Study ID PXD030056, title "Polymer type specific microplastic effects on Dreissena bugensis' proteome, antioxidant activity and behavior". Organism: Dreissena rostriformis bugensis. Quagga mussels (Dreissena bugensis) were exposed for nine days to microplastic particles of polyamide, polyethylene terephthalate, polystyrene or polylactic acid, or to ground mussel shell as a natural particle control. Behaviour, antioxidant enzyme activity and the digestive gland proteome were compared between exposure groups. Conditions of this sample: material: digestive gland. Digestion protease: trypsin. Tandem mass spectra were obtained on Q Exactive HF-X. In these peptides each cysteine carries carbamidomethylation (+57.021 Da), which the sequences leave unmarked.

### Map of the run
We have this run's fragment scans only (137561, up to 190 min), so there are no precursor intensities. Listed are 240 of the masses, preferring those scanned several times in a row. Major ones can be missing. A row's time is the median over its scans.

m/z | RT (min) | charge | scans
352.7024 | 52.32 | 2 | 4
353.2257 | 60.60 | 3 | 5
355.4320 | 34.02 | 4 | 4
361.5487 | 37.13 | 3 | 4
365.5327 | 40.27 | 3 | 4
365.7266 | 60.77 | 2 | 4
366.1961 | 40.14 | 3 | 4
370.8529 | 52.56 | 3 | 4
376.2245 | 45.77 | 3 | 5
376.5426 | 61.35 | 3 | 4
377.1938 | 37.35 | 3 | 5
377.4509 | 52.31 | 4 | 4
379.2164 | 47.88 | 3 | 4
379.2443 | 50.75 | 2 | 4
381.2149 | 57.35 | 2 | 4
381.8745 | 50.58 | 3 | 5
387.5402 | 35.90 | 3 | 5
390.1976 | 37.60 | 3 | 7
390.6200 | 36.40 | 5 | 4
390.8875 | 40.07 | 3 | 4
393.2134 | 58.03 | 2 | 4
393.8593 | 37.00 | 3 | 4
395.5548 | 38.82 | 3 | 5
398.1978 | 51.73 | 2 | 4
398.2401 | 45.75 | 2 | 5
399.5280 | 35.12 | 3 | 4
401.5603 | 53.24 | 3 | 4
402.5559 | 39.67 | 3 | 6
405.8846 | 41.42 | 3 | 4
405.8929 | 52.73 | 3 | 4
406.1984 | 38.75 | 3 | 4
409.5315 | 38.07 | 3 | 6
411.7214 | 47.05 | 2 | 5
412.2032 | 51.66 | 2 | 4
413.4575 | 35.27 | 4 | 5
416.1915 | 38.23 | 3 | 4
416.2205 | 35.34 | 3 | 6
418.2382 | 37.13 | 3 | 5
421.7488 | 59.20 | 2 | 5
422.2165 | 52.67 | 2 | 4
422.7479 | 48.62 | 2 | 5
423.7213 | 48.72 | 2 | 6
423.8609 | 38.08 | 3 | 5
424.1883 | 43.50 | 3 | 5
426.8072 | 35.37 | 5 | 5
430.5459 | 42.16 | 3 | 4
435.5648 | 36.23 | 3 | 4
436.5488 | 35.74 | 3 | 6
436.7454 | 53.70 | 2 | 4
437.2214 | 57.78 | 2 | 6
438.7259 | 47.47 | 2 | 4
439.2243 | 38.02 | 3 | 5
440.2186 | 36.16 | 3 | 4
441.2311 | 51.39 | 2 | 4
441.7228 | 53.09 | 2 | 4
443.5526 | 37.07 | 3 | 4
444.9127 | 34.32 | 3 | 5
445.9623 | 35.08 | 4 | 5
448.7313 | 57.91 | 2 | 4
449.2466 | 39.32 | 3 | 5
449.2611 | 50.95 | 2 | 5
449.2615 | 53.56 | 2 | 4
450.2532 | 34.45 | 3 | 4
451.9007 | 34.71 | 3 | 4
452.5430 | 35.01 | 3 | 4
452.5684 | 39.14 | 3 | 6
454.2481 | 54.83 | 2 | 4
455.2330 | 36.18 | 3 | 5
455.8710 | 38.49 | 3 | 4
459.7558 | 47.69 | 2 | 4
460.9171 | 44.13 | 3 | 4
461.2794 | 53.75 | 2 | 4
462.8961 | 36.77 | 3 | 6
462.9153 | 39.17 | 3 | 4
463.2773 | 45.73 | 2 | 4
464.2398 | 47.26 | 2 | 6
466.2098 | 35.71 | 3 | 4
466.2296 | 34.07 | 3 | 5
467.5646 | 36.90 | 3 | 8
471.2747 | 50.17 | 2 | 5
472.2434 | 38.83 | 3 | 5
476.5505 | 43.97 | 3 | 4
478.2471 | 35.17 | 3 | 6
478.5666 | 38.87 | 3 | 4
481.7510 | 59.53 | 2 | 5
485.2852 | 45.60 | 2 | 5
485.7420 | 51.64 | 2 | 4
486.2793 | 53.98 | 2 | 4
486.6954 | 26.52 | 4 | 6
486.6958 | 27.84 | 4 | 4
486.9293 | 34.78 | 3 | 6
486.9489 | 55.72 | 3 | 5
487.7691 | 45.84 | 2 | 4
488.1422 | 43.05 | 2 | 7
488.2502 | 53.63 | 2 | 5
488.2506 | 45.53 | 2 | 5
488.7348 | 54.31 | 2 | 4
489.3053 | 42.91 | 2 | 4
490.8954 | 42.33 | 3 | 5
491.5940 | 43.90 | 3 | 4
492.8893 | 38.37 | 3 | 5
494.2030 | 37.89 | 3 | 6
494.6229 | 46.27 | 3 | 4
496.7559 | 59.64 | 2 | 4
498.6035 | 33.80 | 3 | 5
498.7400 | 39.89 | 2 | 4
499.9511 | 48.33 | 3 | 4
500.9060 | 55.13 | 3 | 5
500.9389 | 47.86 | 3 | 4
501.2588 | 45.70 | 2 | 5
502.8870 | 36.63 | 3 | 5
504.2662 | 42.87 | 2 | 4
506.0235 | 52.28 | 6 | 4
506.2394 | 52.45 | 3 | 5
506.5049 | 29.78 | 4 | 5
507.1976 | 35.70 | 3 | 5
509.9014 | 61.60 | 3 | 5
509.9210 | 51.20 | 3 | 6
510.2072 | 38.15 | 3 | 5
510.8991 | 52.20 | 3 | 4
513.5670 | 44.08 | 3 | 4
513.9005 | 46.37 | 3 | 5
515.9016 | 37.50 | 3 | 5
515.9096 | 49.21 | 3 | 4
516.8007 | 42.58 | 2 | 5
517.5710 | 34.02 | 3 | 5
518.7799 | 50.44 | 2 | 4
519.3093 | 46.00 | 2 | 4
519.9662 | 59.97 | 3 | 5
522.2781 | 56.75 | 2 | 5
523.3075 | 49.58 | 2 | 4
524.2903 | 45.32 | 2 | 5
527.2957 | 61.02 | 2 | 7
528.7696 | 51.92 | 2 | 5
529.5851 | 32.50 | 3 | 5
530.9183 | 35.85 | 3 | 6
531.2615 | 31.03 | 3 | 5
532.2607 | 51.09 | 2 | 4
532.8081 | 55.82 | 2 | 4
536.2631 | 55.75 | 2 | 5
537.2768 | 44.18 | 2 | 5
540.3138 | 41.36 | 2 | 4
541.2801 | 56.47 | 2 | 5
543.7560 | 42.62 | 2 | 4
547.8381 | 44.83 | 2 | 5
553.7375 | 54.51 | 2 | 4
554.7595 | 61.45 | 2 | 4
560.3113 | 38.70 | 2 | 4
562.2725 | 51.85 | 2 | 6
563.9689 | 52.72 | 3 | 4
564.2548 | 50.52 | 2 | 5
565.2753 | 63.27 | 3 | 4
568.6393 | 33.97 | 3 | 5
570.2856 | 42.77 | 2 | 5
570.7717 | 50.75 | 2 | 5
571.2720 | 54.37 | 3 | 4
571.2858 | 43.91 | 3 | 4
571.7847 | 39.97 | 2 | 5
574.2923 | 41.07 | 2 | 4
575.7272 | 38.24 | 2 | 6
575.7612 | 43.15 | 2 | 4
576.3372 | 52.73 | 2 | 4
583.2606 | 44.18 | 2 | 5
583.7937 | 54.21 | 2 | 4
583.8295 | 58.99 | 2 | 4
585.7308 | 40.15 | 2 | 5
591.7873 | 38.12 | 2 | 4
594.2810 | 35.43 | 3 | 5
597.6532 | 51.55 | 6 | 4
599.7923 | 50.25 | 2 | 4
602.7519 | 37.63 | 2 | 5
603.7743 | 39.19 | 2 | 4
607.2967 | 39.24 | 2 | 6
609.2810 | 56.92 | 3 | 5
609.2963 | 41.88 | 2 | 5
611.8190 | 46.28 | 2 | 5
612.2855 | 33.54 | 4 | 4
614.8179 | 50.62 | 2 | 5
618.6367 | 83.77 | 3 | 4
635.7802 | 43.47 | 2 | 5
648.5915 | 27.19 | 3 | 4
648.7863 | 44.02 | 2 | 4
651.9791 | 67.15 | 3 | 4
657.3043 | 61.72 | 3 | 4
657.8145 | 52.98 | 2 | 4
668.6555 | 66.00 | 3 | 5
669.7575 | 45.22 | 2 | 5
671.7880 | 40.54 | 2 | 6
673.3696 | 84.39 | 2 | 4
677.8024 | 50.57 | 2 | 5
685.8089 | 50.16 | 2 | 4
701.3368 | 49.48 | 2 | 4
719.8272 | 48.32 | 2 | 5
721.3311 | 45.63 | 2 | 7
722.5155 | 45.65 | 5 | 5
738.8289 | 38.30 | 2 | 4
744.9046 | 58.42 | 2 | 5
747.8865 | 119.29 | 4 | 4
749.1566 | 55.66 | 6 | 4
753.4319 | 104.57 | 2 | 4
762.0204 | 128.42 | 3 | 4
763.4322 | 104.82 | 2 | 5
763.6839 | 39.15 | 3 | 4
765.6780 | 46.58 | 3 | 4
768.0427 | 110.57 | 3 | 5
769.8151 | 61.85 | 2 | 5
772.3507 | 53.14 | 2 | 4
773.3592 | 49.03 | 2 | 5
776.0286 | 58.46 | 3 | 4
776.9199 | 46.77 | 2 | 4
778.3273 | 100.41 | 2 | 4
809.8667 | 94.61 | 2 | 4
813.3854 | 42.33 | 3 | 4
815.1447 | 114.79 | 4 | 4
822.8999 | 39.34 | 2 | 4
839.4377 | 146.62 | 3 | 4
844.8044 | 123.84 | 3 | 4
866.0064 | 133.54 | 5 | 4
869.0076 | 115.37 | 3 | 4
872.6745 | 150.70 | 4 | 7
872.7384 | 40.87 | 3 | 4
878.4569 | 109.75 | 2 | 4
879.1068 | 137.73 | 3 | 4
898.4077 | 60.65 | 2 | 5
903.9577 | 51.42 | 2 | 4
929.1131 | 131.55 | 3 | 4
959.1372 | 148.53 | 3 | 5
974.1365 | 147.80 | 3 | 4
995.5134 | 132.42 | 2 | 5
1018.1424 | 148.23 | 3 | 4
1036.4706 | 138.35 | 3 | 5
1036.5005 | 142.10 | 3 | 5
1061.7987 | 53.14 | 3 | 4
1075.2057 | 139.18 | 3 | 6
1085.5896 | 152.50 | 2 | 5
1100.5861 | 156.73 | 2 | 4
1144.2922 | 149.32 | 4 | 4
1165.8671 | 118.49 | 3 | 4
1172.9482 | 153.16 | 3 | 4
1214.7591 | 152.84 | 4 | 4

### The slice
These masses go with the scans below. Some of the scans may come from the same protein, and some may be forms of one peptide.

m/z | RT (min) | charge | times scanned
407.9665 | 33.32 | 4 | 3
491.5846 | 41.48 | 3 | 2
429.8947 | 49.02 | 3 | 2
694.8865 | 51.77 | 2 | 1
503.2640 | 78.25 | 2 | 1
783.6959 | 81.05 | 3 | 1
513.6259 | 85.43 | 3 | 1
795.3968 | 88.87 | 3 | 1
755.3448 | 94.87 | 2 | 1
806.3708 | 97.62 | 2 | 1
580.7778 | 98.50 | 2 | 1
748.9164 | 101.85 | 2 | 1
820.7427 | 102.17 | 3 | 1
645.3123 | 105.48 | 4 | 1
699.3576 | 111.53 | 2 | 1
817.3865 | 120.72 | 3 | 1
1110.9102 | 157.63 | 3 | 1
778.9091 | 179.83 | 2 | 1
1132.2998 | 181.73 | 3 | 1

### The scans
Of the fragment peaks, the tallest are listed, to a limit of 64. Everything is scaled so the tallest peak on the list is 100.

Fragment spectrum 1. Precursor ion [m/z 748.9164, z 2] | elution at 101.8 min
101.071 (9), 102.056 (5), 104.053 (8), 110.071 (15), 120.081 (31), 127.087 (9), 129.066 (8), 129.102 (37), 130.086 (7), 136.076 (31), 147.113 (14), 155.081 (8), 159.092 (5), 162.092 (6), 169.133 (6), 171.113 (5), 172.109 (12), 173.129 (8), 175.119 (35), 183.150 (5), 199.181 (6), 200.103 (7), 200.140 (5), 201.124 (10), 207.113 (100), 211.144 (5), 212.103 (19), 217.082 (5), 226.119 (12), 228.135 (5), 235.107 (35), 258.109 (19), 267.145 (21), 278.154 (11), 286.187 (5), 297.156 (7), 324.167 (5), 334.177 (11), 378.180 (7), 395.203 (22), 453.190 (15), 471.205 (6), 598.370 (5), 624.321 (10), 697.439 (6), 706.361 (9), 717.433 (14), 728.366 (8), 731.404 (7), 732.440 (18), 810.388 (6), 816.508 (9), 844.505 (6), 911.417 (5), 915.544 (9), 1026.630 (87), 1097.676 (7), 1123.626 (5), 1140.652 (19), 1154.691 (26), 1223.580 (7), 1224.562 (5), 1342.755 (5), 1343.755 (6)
Explained peaks: nothing assigned
Candidate: unknown

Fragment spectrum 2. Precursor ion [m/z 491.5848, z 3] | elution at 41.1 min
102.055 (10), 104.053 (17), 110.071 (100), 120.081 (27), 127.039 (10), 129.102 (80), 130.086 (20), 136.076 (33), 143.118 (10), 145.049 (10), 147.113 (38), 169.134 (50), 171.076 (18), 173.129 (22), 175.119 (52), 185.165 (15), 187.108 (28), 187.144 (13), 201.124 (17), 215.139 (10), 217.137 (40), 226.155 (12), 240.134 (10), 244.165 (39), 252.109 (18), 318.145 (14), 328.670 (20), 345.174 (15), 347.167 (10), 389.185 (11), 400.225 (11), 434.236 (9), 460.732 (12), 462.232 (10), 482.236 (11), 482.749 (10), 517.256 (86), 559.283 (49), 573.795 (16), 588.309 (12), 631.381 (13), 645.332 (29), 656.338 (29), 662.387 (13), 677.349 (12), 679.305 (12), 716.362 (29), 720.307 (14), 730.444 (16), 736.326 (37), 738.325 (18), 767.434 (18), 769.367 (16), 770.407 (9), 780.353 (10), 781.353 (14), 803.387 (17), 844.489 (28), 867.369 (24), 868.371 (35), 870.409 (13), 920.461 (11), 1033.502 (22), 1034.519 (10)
Explained peaks: 102.055 -> imm(E) | 104.053 -> imm(M) | 175.119 -> y1 | 185.165 -> a2 | 328.670 -> y6++ | 462.232 -> y4 | 559.283 -> y5 | 656.338 -> y6 | 769.367 -> y7-H2O | 870.409 -> y8-H2O
Candidate: IVEKDTMPPTGER, high, 90%
Protein: RNA helicase (DPMN_135998, A0A9D4JDD9, Dreissena polymorpha)

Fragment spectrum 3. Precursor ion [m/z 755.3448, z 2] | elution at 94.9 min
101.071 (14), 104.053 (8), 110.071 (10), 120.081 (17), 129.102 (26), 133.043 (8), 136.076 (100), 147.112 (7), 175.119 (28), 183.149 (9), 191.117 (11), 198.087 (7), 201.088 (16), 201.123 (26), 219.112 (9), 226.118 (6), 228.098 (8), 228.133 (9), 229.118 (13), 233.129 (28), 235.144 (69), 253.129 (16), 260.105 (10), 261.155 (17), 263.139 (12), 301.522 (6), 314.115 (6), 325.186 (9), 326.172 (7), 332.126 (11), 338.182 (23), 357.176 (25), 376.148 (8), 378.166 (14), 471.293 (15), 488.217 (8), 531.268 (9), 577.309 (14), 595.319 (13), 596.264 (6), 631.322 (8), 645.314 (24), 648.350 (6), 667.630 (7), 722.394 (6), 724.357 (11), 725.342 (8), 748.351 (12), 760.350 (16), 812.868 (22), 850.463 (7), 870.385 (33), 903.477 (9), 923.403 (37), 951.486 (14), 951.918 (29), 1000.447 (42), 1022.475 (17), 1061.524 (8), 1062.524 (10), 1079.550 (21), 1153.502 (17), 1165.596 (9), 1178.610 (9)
Explained peaks: 101.071 -> imm(Q) | 104.053 -> imm(M) | 133.043 -> imm(C(cam)) | 136.076 -> imm(Y) | 175.119 -> y1 | 201.123 -> a2 | 229.118 -> b2 | 357.176 -> b3 | 378.166 -> internal VYD | 488.217 -> b4 | 531.268 -> y4 | 645.314 -> y5 | 923.403 -> y7 | 1022.475 -> y8 | 1153.502 -> y9
Candidate: DLQMVYDNPVCR, very high, 99%
Protein: phenylalanine--tRNA ligase (DPMN_177105, A0A9D4IIQ1, Dreissena polymorpha)

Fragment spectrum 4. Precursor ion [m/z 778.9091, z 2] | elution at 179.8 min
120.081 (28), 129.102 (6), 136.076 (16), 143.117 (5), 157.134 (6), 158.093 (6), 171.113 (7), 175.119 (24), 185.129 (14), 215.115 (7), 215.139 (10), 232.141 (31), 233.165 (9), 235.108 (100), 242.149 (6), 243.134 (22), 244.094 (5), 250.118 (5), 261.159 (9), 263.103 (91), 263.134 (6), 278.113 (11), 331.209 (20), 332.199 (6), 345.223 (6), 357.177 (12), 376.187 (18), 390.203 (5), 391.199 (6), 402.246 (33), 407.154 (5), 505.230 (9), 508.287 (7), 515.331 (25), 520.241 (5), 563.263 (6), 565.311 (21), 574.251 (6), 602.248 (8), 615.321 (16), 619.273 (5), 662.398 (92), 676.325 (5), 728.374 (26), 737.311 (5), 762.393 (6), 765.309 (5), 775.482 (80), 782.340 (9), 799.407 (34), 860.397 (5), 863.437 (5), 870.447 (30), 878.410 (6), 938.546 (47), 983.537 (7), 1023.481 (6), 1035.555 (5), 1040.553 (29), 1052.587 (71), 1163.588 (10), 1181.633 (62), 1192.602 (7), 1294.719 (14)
Explained peaks: 120.081 -> imm(F) | 136.076 -> imm(Y) | 143.117 -> internal AV-CO | 157.134 -> internal LA-CO | 158.093 -> y1-NH3 | 171.113 -> internal AV | 175.119 -> y1 | 185.129 -> internal LA | 215.115 -> y2-NH3 | 215.139 -> internal LE-CO | 232.141 -> y2 | 233.165 -> internal FL-CO | 235.108 -> a2 | 243.134 -> internal LE | 244.094 -> internal EN | 250.118 -> internal NY-CO | 261.159 -> internal FL | 263.103 -> b2 | 278.113 -> internal NY | 331.209 -> y3 | 332.199 -> internal FLA | 357.177 -> internal LEN | 376.187 -> b3 | 390.203 -> internal FLE | 391.199 -> internal NYI | 402.246 -> y4 | 407.154 -> internal ENY | 505.230 -> b4 | 515.331 -> y5 | 520.241 -> internal LENY | 602.248 -> b5-NH3 | 619.273 -> b5 | 662.398 -> y6 | 765.309 -> b6-NH3 | 775.482 -> y7 | 782.340 -> b6 | 938.546 -> y8 | 1035.555 -> y9-NH3 | 1052.587 -> y9 | 1181.633 -> y10 | 1294.719 -> y11
Candidate: DFLENYIFLAVGR, very high, 99%
Protein: RNA helicase (DPMN_135998, A0A9D4JDD9, Dreissena polymorpha)

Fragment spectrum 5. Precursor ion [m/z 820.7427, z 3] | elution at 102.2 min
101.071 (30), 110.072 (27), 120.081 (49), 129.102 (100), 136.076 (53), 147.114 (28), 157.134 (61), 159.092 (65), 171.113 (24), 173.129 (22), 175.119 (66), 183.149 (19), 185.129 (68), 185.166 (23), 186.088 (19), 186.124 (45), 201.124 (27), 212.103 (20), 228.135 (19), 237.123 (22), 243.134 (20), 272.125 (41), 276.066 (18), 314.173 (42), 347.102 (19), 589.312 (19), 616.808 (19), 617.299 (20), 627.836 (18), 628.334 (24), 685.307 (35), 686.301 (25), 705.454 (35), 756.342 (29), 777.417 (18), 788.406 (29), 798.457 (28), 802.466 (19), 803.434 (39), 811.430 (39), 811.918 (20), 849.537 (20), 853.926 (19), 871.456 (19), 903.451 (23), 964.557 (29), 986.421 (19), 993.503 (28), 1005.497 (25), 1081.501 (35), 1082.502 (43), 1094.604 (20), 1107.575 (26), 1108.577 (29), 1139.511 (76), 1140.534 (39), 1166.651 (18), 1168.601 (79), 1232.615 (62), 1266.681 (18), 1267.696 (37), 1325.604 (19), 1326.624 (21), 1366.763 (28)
Explained peaks: nothing assigned
Candidate: unknown

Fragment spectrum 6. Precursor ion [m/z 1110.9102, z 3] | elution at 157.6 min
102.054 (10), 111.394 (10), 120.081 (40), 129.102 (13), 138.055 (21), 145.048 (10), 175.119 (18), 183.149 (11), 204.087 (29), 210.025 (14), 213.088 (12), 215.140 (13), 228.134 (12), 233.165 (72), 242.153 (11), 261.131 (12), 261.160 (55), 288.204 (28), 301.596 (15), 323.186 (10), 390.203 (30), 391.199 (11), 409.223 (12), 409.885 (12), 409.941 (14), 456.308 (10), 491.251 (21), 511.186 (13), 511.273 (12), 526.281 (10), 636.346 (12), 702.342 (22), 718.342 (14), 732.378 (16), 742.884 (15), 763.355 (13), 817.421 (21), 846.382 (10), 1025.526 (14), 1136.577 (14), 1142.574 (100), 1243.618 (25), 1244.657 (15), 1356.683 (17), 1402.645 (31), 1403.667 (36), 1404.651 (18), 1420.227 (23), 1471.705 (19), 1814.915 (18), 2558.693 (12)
Explained peaks: 102.054 -> imm(E) | 120.081 -> imm(F) | 175.119 -> y1 | 215.140 -> internal TL | 233.165 -> a2 | 261.160 -> b2 | 288.204 -> y2 | 390.203 -> b3 | 491.251 -> b4 | 718.342 -> y6 | 817.421 -> y7 | 1142.574 -> y10 | 1243.618 -> y11 | 1420.227 -> y26++ | 1814.915 -> y16
Candidate: FIETPGSVAVYHTLPFVDLTPIDVNNSDLR at M+1, high, 90%
Protein: WD repeat-containing protein on Y chromosome (DPMN_181575, A0A9D4DGH3, Dreissena polymorpha)

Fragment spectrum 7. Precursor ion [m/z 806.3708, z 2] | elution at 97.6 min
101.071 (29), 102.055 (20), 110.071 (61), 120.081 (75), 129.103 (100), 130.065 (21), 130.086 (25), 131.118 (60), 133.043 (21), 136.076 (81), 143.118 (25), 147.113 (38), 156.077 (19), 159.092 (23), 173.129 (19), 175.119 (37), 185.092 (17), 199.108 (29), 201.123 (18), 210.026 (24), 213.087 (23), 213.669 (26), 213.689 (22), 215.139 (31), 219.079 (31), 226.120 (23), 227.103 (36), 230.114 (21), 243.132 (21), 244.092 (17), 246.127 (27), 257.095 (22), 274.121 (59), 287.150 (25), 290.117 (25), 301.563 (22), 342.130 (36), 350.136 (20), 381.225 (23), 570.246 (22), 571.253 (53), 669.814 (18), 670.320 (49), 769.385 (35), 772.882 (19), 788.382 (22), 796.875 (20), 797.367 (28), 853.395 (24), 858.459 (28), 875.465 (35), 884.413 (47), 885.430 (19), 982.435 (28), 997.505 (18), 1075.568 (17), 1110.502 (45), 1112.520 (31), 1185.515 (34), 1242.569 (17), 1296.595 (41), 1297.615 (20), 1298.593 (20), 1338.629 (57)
Explained peaks: 102.055 -> imm(E) | 129.103 -> y1-H2O | 130.086 -> y1-NH3 | 133.043 -> imm(C(cam)) | 136.076 -> imm(Y) | 147.113 -> y1 | 246.127 -> a2 | 274.121 -> b2 | 342.130 -> internal PED | 571.253 -> y4 | 669.814 -> y11++ | 670.320 -> y5 | 769.385 -> y6 | 797.367 -> p-H2O++ | 884.413 -> y7 | 997.505 -> y8 | 1112.520 -> y9 | 1338.629 -> y11
Candidate: LCPEDIDVVCYTK, very high, 99%
Protein: N(6)-L-threonylcarbamoyladenine synthase (DPMN_126392, A0A9D4JTW9, Dreissena polymorpha)

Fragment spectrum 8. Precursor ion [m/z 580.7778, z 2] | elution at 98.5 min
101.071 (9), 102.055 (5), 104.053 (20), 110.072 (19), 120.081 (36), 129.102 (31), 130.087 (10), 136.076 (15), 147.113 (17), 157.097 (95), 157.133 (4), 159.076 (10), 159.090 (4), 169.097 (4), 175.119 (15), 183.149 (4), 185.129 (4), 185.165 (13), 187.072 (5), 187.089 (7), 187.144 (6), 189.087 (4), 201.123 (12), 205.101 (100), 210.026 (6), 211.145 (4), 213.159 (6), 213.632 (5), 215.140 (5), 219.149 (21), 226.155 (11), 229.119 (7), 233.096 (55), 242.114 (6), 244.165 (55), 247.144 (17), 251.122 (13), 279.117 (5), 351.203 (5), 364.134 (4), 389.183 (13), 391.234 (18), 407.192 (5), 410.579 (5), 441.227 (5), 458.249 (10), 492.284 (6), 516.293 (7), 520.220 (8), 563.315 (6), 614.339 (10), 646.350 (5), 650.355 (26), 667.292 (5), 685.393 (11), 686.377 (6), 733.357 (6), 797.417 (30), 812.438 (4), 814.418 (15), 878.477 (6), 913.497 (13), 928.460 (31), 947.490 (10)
Explained peaks: 104.053 -> imm(M) | 120.081 -> imm(F) | 129.102 -> y1-H2O | 130.087 -> y1-NH3 | 147.113 -> y1 | 159.076 -> internal SA | 205.101 -> a2 | 226.155 -> y2-H2O | 233.096 -> b2 | 244.165 -> y2 | 251.122 -> internal MF-CO | 279.117 -> internal MF | 364.134 -> b3 | 391.234 -> y3 | 407.192 -> internal FSAT | 492.284 -> y4 | 563.315 -> y5 | 650.355 -> y6 | 797.417 -> y7 | 928.460 -> y8
Candidate: TMMFSATFPK, very high, 99%
Protein: RNA helicase (DPMN_135998, A0A9D4JDD9, Dreissena polymorpha)

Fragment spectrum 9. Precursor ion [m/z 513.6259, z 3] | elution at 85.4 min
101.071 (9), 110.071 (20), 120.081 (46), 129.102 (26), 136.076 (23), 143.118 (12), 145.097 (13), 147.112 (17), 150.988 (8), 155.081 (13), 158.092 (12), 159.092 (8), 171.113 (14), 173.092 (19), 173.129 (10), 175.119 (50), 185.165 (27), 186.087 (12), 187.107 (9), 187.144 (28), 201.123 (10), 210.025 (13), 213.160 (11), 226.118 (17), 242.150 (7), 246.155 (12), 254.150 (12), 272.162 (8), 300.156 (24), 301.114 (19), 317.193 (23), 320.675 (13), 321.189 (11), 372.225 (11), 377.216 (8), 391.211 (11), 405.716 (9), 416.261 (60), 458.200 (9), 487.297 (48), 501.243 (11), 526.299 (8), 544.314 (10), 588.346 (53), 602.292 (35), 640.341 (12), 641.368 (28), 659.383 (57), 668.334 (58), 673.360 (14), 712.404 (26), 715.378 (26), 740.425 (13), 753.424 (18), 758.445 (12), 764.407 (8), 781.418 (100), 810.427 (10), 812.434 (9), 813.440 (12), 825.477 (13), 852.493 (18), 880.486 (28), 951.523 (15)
Explained peaks: 143.118 -> internal VA-CO | 145.097 -> internal AT-CO | 155.081 -> internal AT-H2O | 158.092 -> y1-NH3 | 171.113 -> internal VA | 173.092 -> internal AT | 175.119 -> y1 | 185.165 -> internal LV-CO | 213.160 -> internal LV | 242.150 -> internal AVA | 246.155 -> y2 | 254.150 -> internal VAT-H2O | 272.162 -> internal VAT | 317.193 -> y3 | 321.189 -> y7-H2O++ | 391.211 -> b7++ | 416.261 -> y4 | 458.200 -> b4 | 487.297 -> y5 | 588.346 -> y6 | 640.341 -> a6 | 641.368 -> y7-H2O | 659.383 -> y7 | 668.334 -> b6 | 753.424 -> a7 | 758.445 -> y8 | 781.418 -> b7 | 852.493 -> a8 | 880.486 -> b8 | 951.523 -> b9
Candidate: N(+0.98)GERPILVATAVAAR, high, 90%
Protein: RNA helicase (DPMN_135998, A0A9D4JDD9, Dreissena polymorpha)

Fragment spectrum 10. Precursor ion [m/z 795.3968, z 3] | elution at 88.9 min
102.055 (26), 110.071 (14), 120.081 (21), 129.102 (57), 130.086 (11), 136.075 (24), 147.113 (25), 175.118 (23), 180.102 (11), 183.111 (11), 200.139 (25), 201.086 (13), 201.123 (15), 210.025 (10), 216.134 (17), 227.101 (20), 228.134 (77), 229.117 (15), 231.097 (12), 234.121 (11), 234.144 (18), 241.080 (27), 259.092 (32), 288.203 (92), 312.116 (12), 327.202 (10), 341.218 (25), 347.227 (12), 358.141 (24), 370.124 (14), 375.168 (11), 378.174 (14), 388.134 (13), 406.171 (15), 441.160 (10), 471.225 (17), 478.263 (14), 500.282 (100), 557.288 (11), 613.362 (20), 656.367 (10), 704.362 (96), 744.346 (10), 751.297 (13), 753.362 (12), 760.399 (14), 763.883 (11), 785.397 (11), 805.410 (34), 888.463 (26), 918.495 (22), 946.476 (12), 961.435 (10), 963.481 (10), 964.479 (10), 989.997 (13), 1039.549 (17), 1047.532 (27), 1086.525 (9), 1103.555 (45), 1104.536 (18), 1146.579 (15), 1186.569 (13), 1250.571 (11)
Explained peaks: 102.055 -> imm(E) | 120.081 -> imm(F) | 129.102 -> y1-H2O | 130.086 -> y1-NH3 | 147.113 -> y1 | 216.134 -> y2-H2O | 234.144 -> y2 | 347.227 -> y3 | 358.141 -> internal PEM | 378.174 -> a4 | 406.171 -> b4 | 471.225 -> internal PEMI | 478.263 -> y4 | 704.362 -> y6 | 805.410 -> y7 | 918.495 -> y8 | 946.476 -> y17++ | 989.997 -> y18++ | 1047.532 -> y9
Candidate: GSNFSSSVSKQEVELTPEMISK, high, 90%
Protein: phenylalanine--tRNA ligase (DPMN_177105, A0A9D4IIQ1, Dreissena polymorpha)

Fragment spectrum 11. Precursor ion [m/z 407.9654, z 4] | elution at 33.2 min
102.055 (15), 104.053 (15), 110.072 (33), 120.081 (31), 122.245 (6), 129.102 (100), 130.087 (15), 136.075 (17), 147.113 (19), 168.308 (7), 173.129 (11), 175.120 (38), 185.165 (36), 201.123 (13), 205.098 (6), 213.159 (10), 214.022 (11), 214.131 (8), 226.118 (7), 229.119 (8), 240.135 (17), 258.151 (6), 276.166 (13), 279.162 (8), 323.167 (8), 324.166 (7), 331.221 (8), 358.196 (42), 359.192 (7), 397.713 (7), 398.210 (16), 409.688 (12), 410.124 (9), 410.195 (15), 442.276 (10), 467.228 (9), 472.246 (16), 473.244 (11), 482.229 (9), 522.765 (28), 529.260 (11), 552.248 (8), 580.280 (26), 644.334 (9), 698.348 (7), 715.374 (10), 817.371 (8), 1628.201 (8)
Explained peaks: 102.055 -> imm(E) | 104.053 -> imm(M) | 175.120 -> y1 | 185.165 -> a2 | 213.159 -> b2 | 331.221 -> y2 | 358.196 -> y6++ | 397.713 -> y7-H2O++ | 398.210 -> y7-NH3++ | 472.246 -> y8++ | 522.765 -> y9++ | 580.280 -> y10++ | 644.334 -> y11++ | 698.348 -> y6-NH3 | 715.374 -> y6
Candidate: IVEKDTMPPTGERR, very high, 99%
Protein: RNA helicase (DPMN_135998, A0A9D4JDD9, Dreissena polymorpha)

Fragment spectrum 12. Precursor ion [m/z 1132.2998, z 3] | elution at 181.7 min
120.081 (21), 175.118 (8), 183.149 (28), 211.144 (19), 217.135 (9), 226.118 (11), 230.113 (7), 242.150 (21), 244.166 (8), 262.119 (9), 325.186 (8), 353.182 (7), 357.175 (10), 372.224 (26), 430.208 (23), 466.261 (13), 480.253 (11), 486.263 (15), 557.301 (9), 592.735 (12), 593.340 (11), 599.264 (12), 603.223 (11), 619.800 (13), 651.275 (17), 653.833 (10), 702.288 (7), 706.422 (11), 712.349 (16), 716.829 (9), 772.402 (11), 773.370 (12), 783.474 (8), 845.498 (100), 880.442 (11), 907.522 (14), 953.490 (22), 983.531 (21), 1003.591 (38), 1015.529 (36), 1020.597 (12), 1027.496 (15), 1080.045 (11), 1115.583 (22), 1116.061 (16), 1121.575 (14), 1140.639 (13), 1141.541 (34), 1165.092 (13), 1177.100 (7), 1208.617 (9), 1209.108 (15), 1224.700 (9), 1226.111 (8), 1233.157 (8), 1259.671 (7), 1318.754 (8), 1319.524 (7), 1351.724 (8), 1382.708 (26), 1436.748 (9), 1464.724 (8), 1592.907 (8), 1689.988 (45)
Explained peaks: 120.081 -> imm(F) | 242.150 -> b2 | 325.186 -> internal NPI | 353.182 -> internal PPSA | 372.224 -> y3 | 430.208 -> internal PAFN | 486.263 -> y4 | 557.301 -> y5 | 599.264 -> internal PPSTTD | 783.474 -> y7 | 845.498 -> y16++ | 953.490 -> b9 | 1121.575 -> b11 | 1382.708 -> b13 | 1592.907 -> y15 | 1689.988 -> y16
Candidate: LQPPSTTDLPAFNPILPPSAITQVLLLANPQK, high, 90%
Protein: ADP-ribosylation factor-binding protein GGA1 (DPMN_181574, A0A9D4DDT2, Dreissena polymorpha)

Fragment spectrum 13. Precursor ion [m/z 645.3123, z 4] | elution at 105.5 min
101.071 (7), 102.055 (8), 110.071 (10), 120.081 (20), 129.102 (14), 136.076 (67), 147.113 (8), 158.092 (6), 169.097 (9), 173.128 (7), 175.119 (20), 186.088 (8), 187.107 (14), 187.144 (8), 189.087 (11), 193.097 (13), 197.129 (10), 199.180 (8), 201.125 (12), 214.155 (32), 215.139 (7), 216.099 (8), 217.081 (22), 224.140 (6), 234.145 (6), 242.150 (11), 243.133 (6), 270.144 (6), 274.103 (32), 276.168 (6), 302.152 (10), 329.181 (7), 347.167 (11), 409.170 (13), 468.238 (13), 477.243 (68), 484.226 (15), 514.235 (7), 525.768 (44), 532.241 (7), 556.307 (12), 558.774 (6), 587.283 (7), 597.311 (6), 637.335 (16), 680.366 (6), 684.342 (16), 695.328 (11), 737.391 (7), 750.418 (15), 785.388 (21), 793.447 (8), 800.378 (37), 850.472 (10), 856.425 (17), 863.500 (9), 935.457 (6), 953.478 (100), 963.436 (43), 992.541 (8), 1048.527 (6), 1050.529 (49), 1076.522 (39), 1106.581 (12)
Explained peaks: 102.055 -> imm(E) | 110.071 -> imm(H) | 120.081 -> b3-H2O++ | 136.076 -> imm(Y) | 158.092 -> y1-NH3 | 169.097 -> b2-NH3 | 173.128 -> internal IS-CO | 175.119 -> y1 | 189.087 -> internal TS | 201.125 -> internal IS | 215.139 -> internal LE-CO | 217.081 -> internal SE | 243.133 -> internal LE | 270.144 -> b6-NH3++ | 274.103 -> internal SEG | 347.167 -> y3 | 468.238 -> y9-H2O++ | 477.243 -> y9++ | 484.226 -> y4 | 556.307 -> b6 | 558.774 -> y10++ | 587.283 -> y11++ | 597.311 -> y5 | 684.342 -> y6 | 695.328 -> y13++ | 785.388 -> y7 | 800.378 -> b8 | 856.425 -> y8 | 953.478 -> y9 | 963.436 -> b9 | 1048.527 -> a10 | 1076.522 -> b10
Candidate: KGADALEDYLISEGYPATSIHGDR, very high, 99%
Protein: RNA helicase (DPMN_135998, A0A9D4JDD9, Dreissena polymorpha)

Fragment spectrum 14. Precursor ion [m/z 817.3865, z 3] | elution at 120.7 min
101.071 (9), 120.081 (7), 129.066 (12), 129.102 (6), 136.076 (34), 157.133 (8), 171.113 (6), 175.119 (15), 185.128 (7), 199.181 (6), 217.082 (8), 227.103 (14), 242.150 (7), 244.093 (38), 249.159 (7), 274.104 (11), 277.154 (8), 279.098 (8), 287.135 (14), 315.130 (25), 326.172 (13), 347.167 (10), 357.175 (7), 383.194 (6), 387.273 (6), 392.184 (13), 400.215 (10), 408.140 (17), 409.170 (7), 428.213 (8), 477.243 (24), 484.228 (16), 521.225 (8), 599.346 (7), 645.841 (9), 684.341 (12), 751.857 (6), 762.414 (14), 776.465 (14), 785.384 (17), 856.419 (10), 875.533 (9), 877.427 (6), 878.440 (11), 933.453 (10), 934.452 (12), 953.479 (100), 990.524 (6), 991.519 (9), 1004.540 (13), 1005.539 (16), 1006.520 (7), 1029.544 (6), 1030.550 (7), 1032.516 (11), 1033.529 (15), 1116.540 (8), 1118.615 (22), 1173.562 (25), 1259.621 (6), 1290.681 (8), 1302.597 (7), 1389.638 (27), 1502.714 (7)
Compared with scan 13, this peptide measures about 128.08 Da lighter. Shared peaks include scan 13's y1, y3, y4, y6, y7, y8, y9 and y9++.
Explained peaks: 101.071 -> a2 | 129.066 -> b2 | 136.076 -> imm(Y) | 157.133 -> internal AL-CO | 175.119 -> y1 | 185.128 -> internal AL | 217.082 -> internal SE | 244.093 -> b3 | 249.159 -> internal YL-CO | 274.104 -> internal SEG | 277.154 -> internal YL | 279.098 -> internal DY | 287.135 -> a4 | 315.130 -> b4 | 347.167 -> y3 | 357.175 -> internal PATS | 392.184 -> internal DYL | 400.215 -> a5 | 408.140 -> internal EDY | 428.213 -> b5 | 477.243 -> y9++ | 484.228 -> y4 | 521.225 -> internal LEDY | 684.341 -> y6 | 751.857 -> y14++ | 785.384 -> y7 | 856.419 -> y8 | 953.479 -> y9 | 1116.540 -> y10 | 1173.562 -> y11 | 1302.597 -> y12 | 1389.638 -> y13 | 1502.714 -> y14
Candidate: GADALEDYLISEGYPATSIHGDR, very high, 99%
Protein: RNA helicase (DPMN_135998, A0A9D4JDD9, Dreissena polymorpha)
Probable second peptide in the scan: RGYLQSGGNVPEVVLDYPDLVR (3+), giving 387.273 -> y3 | 599.346 -> y5 | 762.414 -> y6 | 933.453 -> b9 | 990.524 -> y8 | 1032.516 -> b10

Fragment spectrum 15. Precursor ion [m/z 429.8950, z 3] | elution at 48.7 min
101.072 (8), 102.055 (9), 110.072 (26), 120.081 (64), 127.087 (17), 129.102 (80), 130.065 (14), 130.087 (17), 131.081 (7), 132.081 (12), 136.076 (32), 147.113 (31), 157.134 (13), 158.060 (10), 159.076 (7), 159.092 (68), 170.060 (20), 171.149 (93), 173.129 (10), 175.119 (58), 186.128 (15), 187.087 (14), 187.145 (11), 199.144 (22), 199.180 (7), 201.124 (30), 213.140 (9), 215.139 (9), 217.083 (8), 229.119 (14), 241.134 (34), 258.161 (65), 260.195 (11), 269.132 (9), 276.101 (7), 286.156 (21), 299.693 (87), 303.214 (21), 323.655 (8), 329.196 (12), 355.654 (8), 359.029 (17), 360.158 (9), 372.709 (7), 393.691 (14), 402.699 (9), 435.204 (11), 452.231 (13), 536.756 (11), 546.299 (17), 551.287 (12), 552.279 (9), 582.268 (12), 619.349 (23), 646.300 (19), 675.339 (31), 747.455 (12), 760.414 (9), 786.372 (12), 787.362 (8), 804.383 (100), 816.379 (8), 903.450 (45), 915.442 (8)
Explained peaks: 102.055 -> imm(E) | 159.092 -> imm(W) | 171.149 -> a2 | 175.119 -> y1 | 199.144 -> b2 | 303.214 -> y2 | 393.691 -> y6-H2O++ | 402.699 -> y6++ | 452.231 -> y7++ | 536.756 -> y8-NH3++ | 546.299 -> y4 | 675.339 -> y5 | 786.372 -> y6-H2O | 787.362 -> y6-NH3 | 804.383 -> y6 | 903.450 -> y7
Candidate: VVWVEENEKR, very high, 99%
Protein: RNA helicase (DPMN_135998, A0A9D4JDD9, Dreissena polymorpha)

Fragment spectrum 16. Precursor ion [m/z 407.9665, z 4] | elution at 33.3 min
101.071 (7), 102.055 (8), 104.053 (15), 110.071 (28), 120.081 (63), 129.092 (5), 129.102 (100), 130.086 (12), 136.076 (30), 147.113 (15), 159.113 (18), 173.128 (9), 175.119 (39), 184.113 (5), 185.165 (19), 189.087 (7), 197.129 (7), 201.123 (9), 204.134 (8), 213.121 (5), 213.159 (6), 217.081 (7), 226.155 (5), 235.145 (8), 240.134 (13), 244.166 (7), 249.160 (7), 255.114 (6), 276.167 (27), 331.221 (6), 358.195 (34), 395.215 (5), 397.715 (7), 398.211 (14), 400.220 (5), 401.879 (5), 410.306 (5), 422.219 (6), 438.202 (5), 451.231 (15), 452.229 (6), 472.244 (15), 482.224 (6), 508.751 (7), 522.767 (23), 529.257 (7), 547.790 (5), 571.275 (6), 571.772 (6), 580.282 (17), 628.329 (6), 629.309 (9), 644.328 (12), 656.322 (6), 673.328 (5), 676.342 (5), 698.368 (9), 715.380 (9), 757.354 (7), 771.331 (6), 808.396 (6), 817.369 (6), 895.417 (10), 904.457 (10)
Same precursor as scan 11 and at about the same time. The peaks in common include that scan's y1, y2, y6, y6++, y8++, y9++, y10++ and y11++.
Explained peaks: 102.055 -> imm(E) | 104.053 -> imm(M) | 175.119 -> y1 | 185.165 -> a2 | 213.159 -> b2 | 331.221 -> y2 | 358.195 -> y6++ | 397.715 -> y7-H2O++ | 398.211 -> y7-NH3++ | 472.244 -> y8++ | 482.224 -> internal PPTGE | 522.767 -> y9++ | 571.275 -> y10-H2O++ | 571.772 -> y10-NH3++ | 580.282 -> y10++ | 644.328 -> y11++ | 698.368 -> y6-NH3 | 715.380 -> y6
Candidate: IVEKDTMPPTGERR, very high, 99%
Protein: RNA helicase (DPMN_135998, A0A9D4JDD9, Dreissena polymorpha)

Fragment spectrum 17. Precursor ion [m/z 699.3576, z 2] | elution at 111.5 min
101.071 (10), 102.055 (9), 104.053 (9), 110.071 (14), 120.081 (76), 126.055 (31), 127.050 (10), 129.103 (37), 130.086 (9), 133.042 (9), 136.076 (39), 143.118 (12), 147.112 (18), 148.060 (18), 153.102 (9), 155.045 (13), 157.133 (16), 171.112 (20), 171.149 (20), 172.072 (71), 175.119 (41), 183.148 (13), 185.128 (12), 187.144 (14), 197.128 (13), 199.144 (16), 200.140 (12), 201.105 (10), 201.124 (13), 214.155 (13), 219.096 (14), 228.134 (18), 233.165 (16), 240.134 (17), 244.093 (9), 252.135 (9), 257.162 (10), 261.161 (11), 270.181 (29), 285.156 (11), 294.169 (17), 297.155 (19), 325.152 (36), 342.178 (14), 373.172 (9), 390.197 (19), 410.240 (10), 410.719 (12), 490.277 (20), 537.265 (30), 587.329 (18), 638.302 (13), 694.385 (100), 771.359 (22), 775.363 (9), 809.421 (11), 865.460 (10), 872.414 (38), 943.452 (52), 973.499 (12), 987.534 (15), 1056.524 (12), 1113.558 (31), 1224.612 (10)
Explained peaks: 102.055 -> imm(E) | 120.081 -> imm(F) | 129.103 -> y1-H2O | 130.086 -> y1-NH3 | 147.112 -> y1 | 155.045 -> b2-NH3 | 172.072 -> b2 | 257.162 -> a3 | 285.156 -> b3 | 325.152 -> b4-NH3 | 342.178 -> b4 | 373.172 -> y3-NH3 | 390.197 -> y3 | 537.265 -> y4 | 771.359 -> y6 | 872.414 -> y7 | 943.452 -> y8 | 1056.524 -> y9 | 1113.558 -> y10
Candidate: GNLGLATSFFNEK, very high, 99%
Protein: RNA helicase (DPMN_135998, A0A9D4JDD9, Dreissena polymorpha)

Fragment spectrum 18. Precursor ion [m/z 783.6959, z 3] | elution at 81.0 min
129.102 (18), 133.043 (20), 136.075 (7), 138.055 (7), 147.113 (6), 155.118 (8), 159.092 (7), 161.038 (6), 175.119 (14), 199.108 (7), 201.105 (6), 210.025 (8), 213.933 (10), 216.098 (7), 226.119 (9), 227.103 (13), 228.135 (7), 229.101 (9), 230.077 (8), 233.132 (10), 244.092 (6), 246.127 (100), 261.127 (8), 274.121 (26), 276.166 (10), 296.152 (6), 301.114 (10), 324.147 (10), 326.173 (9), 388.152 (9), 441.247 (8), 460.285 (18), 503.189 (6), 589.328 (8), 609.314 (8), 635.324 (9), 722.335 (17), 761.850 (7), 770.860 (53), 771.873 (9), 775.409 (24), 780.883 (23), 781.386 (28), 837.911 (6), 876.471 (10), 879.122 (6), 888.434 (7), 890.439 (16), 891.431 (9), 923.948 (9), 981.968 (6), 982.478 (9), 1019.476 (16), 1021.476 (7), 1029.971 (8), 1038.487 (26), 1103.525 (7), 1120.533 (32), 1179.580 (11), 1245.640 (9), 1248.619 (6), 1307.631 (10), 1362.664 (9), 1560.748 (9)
Explained peaks: 133.043 -> a1 | 159.092 -> imm(W) | 175.119 -> y1 | 199.108 -> internal PT | 216.098 -> internal TN | 228.135 -> internal LN | 230.077 -> internal ND | 246.127 -> a2 | 274.121 -> b2 | 276.166 -> y2 | 301.114 -> internal NDA | 441.247 -> internal PTNK | 460.285 -> y4 | 503.189 -> b4 | 589.328 -> y5 | 771.873 -> y13-H2O++ | 775.409 -> y6 | 780.883 -> y13++ | 781.386 -> y13++ isotope | 837.911 -> y14++ | 888.434 -> y15++ | 890.439 -> y7 | 923.948 -> y16++ | 1019.476 -> y8 | 1029.971 -> y18-NH3++ | 1038.487 -> y18++ | 1120.533 -> y9 | 1248.619 -> y10 | 1362.664 -> y11 | 1560.748 -> y13
Candidate: CLNDATNPTNKTEDWEAITR, very high, 99%
Protein: ADP-ribosylation factor-binding protein GGA1 (DPMN_181574, A0A9D4DDT2, Dreissena polymorpha)
Probable second peptide in the scan: M(+15.99)LGASTDGALAFGNAR (2+), giving 261.127 -> b2 | 635.324 -> y6 | 876.471 -> y9 | 1179.580 -> y12 | 1307.631 -> y14

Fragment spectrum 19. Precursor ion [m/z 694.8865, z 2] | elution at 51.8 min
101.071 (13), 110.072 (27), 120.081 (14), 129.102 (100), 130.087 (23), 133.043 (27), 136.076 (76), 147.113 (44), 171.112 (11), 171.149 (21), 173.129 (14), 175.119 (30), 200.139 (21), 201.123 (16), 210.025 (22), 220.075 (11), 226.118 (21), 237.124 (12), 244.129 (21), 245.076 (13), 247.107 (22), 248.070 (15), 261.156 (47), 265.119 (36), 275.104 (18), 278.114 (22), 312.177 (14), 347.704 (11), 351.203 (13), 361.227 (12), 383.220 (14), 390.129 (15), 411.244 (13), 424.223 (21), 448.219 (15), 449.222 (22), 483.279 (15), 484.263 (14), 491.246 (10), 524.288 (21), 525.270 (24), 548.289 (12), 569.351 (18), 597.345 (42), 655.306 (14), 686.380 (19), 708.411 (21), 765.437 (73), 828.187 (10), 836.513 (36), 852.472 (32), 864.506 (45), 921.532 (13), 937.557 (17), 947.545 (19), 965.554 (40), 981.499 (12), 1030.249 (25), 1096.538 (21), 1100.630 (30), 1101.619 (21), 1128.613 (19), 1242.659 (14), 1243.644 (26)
Explained peaks: nothing assigned
Candidate: not identified

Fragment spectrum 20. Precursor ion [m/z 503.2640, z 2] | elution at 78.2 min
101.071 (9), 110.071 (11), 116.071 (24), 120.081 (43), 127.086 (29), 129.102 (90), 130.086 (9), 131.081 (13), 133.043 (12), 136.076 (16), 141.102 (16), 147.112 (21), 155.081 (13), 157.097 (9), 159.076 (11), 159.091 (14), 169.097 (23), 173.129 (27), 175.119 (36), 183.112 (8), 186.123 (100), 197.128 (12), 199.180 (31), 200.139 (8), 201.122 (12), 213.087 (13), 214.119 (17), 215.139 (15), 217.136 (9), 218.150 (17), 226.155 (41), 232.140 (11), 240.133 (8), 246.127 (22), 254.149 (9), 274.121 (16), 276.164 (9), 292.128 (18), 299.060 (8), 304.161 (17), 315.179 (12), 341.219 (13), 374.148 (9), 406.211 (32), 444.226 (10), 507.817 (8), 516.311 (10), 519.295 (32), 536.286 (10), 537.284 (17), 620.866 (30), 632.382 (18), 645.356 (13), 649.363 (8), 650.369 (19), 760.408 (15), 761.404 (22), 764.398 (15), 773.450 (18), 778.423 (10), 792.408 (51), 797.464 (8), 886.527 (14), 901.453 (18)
Explained peaks: 129.102 -> y1-H2O | 130.086 -> y1-NH3 | 133.043 -> imm(C(cam)) | 147.112 -> y1 | 186.123 -> a2 | 200.139 -> y2-H2O | 201.122 -> y2-NH3 | 214.119 -> b2 | 218.150 -> y2 | 374.148 -> b3 | 406.211 -> y4 | 444.226 -> internal CILG | 519.295 -> y5 | 632.382 -> y6 | 792.408 -> y7
Candidate: NVCILGMAK, very high, 99%
Protein: Replication protein A 14 kDa subunit (DPMN_149450, A0A9D4J4Z6, Dreissena polymorpha)

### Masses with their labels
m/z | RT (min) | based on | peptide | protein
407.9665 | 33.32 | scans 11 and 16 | IVEKDTMPPTGERR | RNA helicase (A0A9D4JDD9)
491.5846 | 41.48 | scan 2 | IVEKDTMPPTGER | RNA helicase (A0A9D4JDD9)
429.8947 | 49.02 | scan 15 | VVWVEENEKR | RNA helicase (A0A9D4JDD9)
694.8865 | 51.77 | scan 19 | unlabelled | -
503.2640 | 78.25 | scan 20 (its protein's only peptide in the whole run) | NVCILGMAK | Replication protein A 14 kDa subunit (A0A9D4J4Z6) (rests on one peptide)
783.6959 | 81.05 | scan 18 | CLNDATNPTNKTEDWEAITR | ADP-ribosylation factor-binding protein GGA1 (A0A9D4DDT2)
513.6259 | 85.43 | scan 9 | N(+0.98)GERPILVATAVAAR | RNA helicase (A0A9D4JDD9)
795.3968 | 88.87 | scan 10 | GSNFSSSVSKQEVELTPEMISK | phenylalanine--tRNA ligase (A0A9D4IIQ1)
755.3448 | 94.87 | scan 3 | DLQMVYDNPVCR | phenylalanine--tRNA ligase (A0A9D4IIQ1)
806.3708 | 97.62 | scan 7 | LCPEDIDVVCYTK | N(6)-L-threonylcarbamoyladenine synthase (A0A9D4JTW9)
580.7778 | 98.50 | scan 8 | TMMFSATFPK | RNA helicase (A0A9D4JDD9)
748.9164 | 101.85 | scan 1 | unlabelled | -
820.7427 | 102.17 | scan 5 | unlabelled | -
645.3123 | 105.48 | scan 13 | KGADALEDYLISEGYPATSIHGDR | RNA helicase (A0A9D4JDD9)
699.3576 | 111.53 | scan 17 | GNLGLATSFFNEK | RNA helicase (A0A9D4JDD9)
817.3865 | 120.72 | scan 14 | GADALEDYLISEGYPATSIHGDR | RNA helicase (A0A9D4JDD9)
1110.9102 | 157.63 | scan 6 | FIETPGSVAVYHTLPFVDLTPIDVNNSDLR at M+1 | WD repeat-containing protein on Y chromosome (A0A9D4DGH3)
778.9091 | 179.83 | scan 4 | DFLENYIFLAVGR | RNA helicase (A0A9D4JDD9)
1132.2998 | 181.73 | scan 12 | LQPPSTTDLPAFNPILPPSAITQVLLLANPQK | ADP-ribosylation factor-binding protein GGA1 (A0A9D4DDT2)

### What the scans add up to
- Scans 2, 4, 8, 9, 11, 13, 14, 15, 16 and 17: 9 peptides of RNA helicase (DPMN_135998, A0A9D4JDD9, Dreissena polymorpha). These scans cover residues 478-501, 509-521, 533-542, 578-601, 615-629 and 662-674 of its 784 residues.
- Scans 3 and 10: 2 peptides of phenylalanine--tRNA ligase (DPMN_177105, A0A9D4IIQ1, Dreissena polymorpha). These scans cover residues 10-31 and 315-326 of its 329 residues.
- Scans 12 and 18: 2 peptides of ADP-ribosylation factor-binding protein GGA1 (DPMN_181574, A0A9D4DDT2, Dreissena polymorpha). These scans cover residues 13-32 and 648-679 of its 684 residues.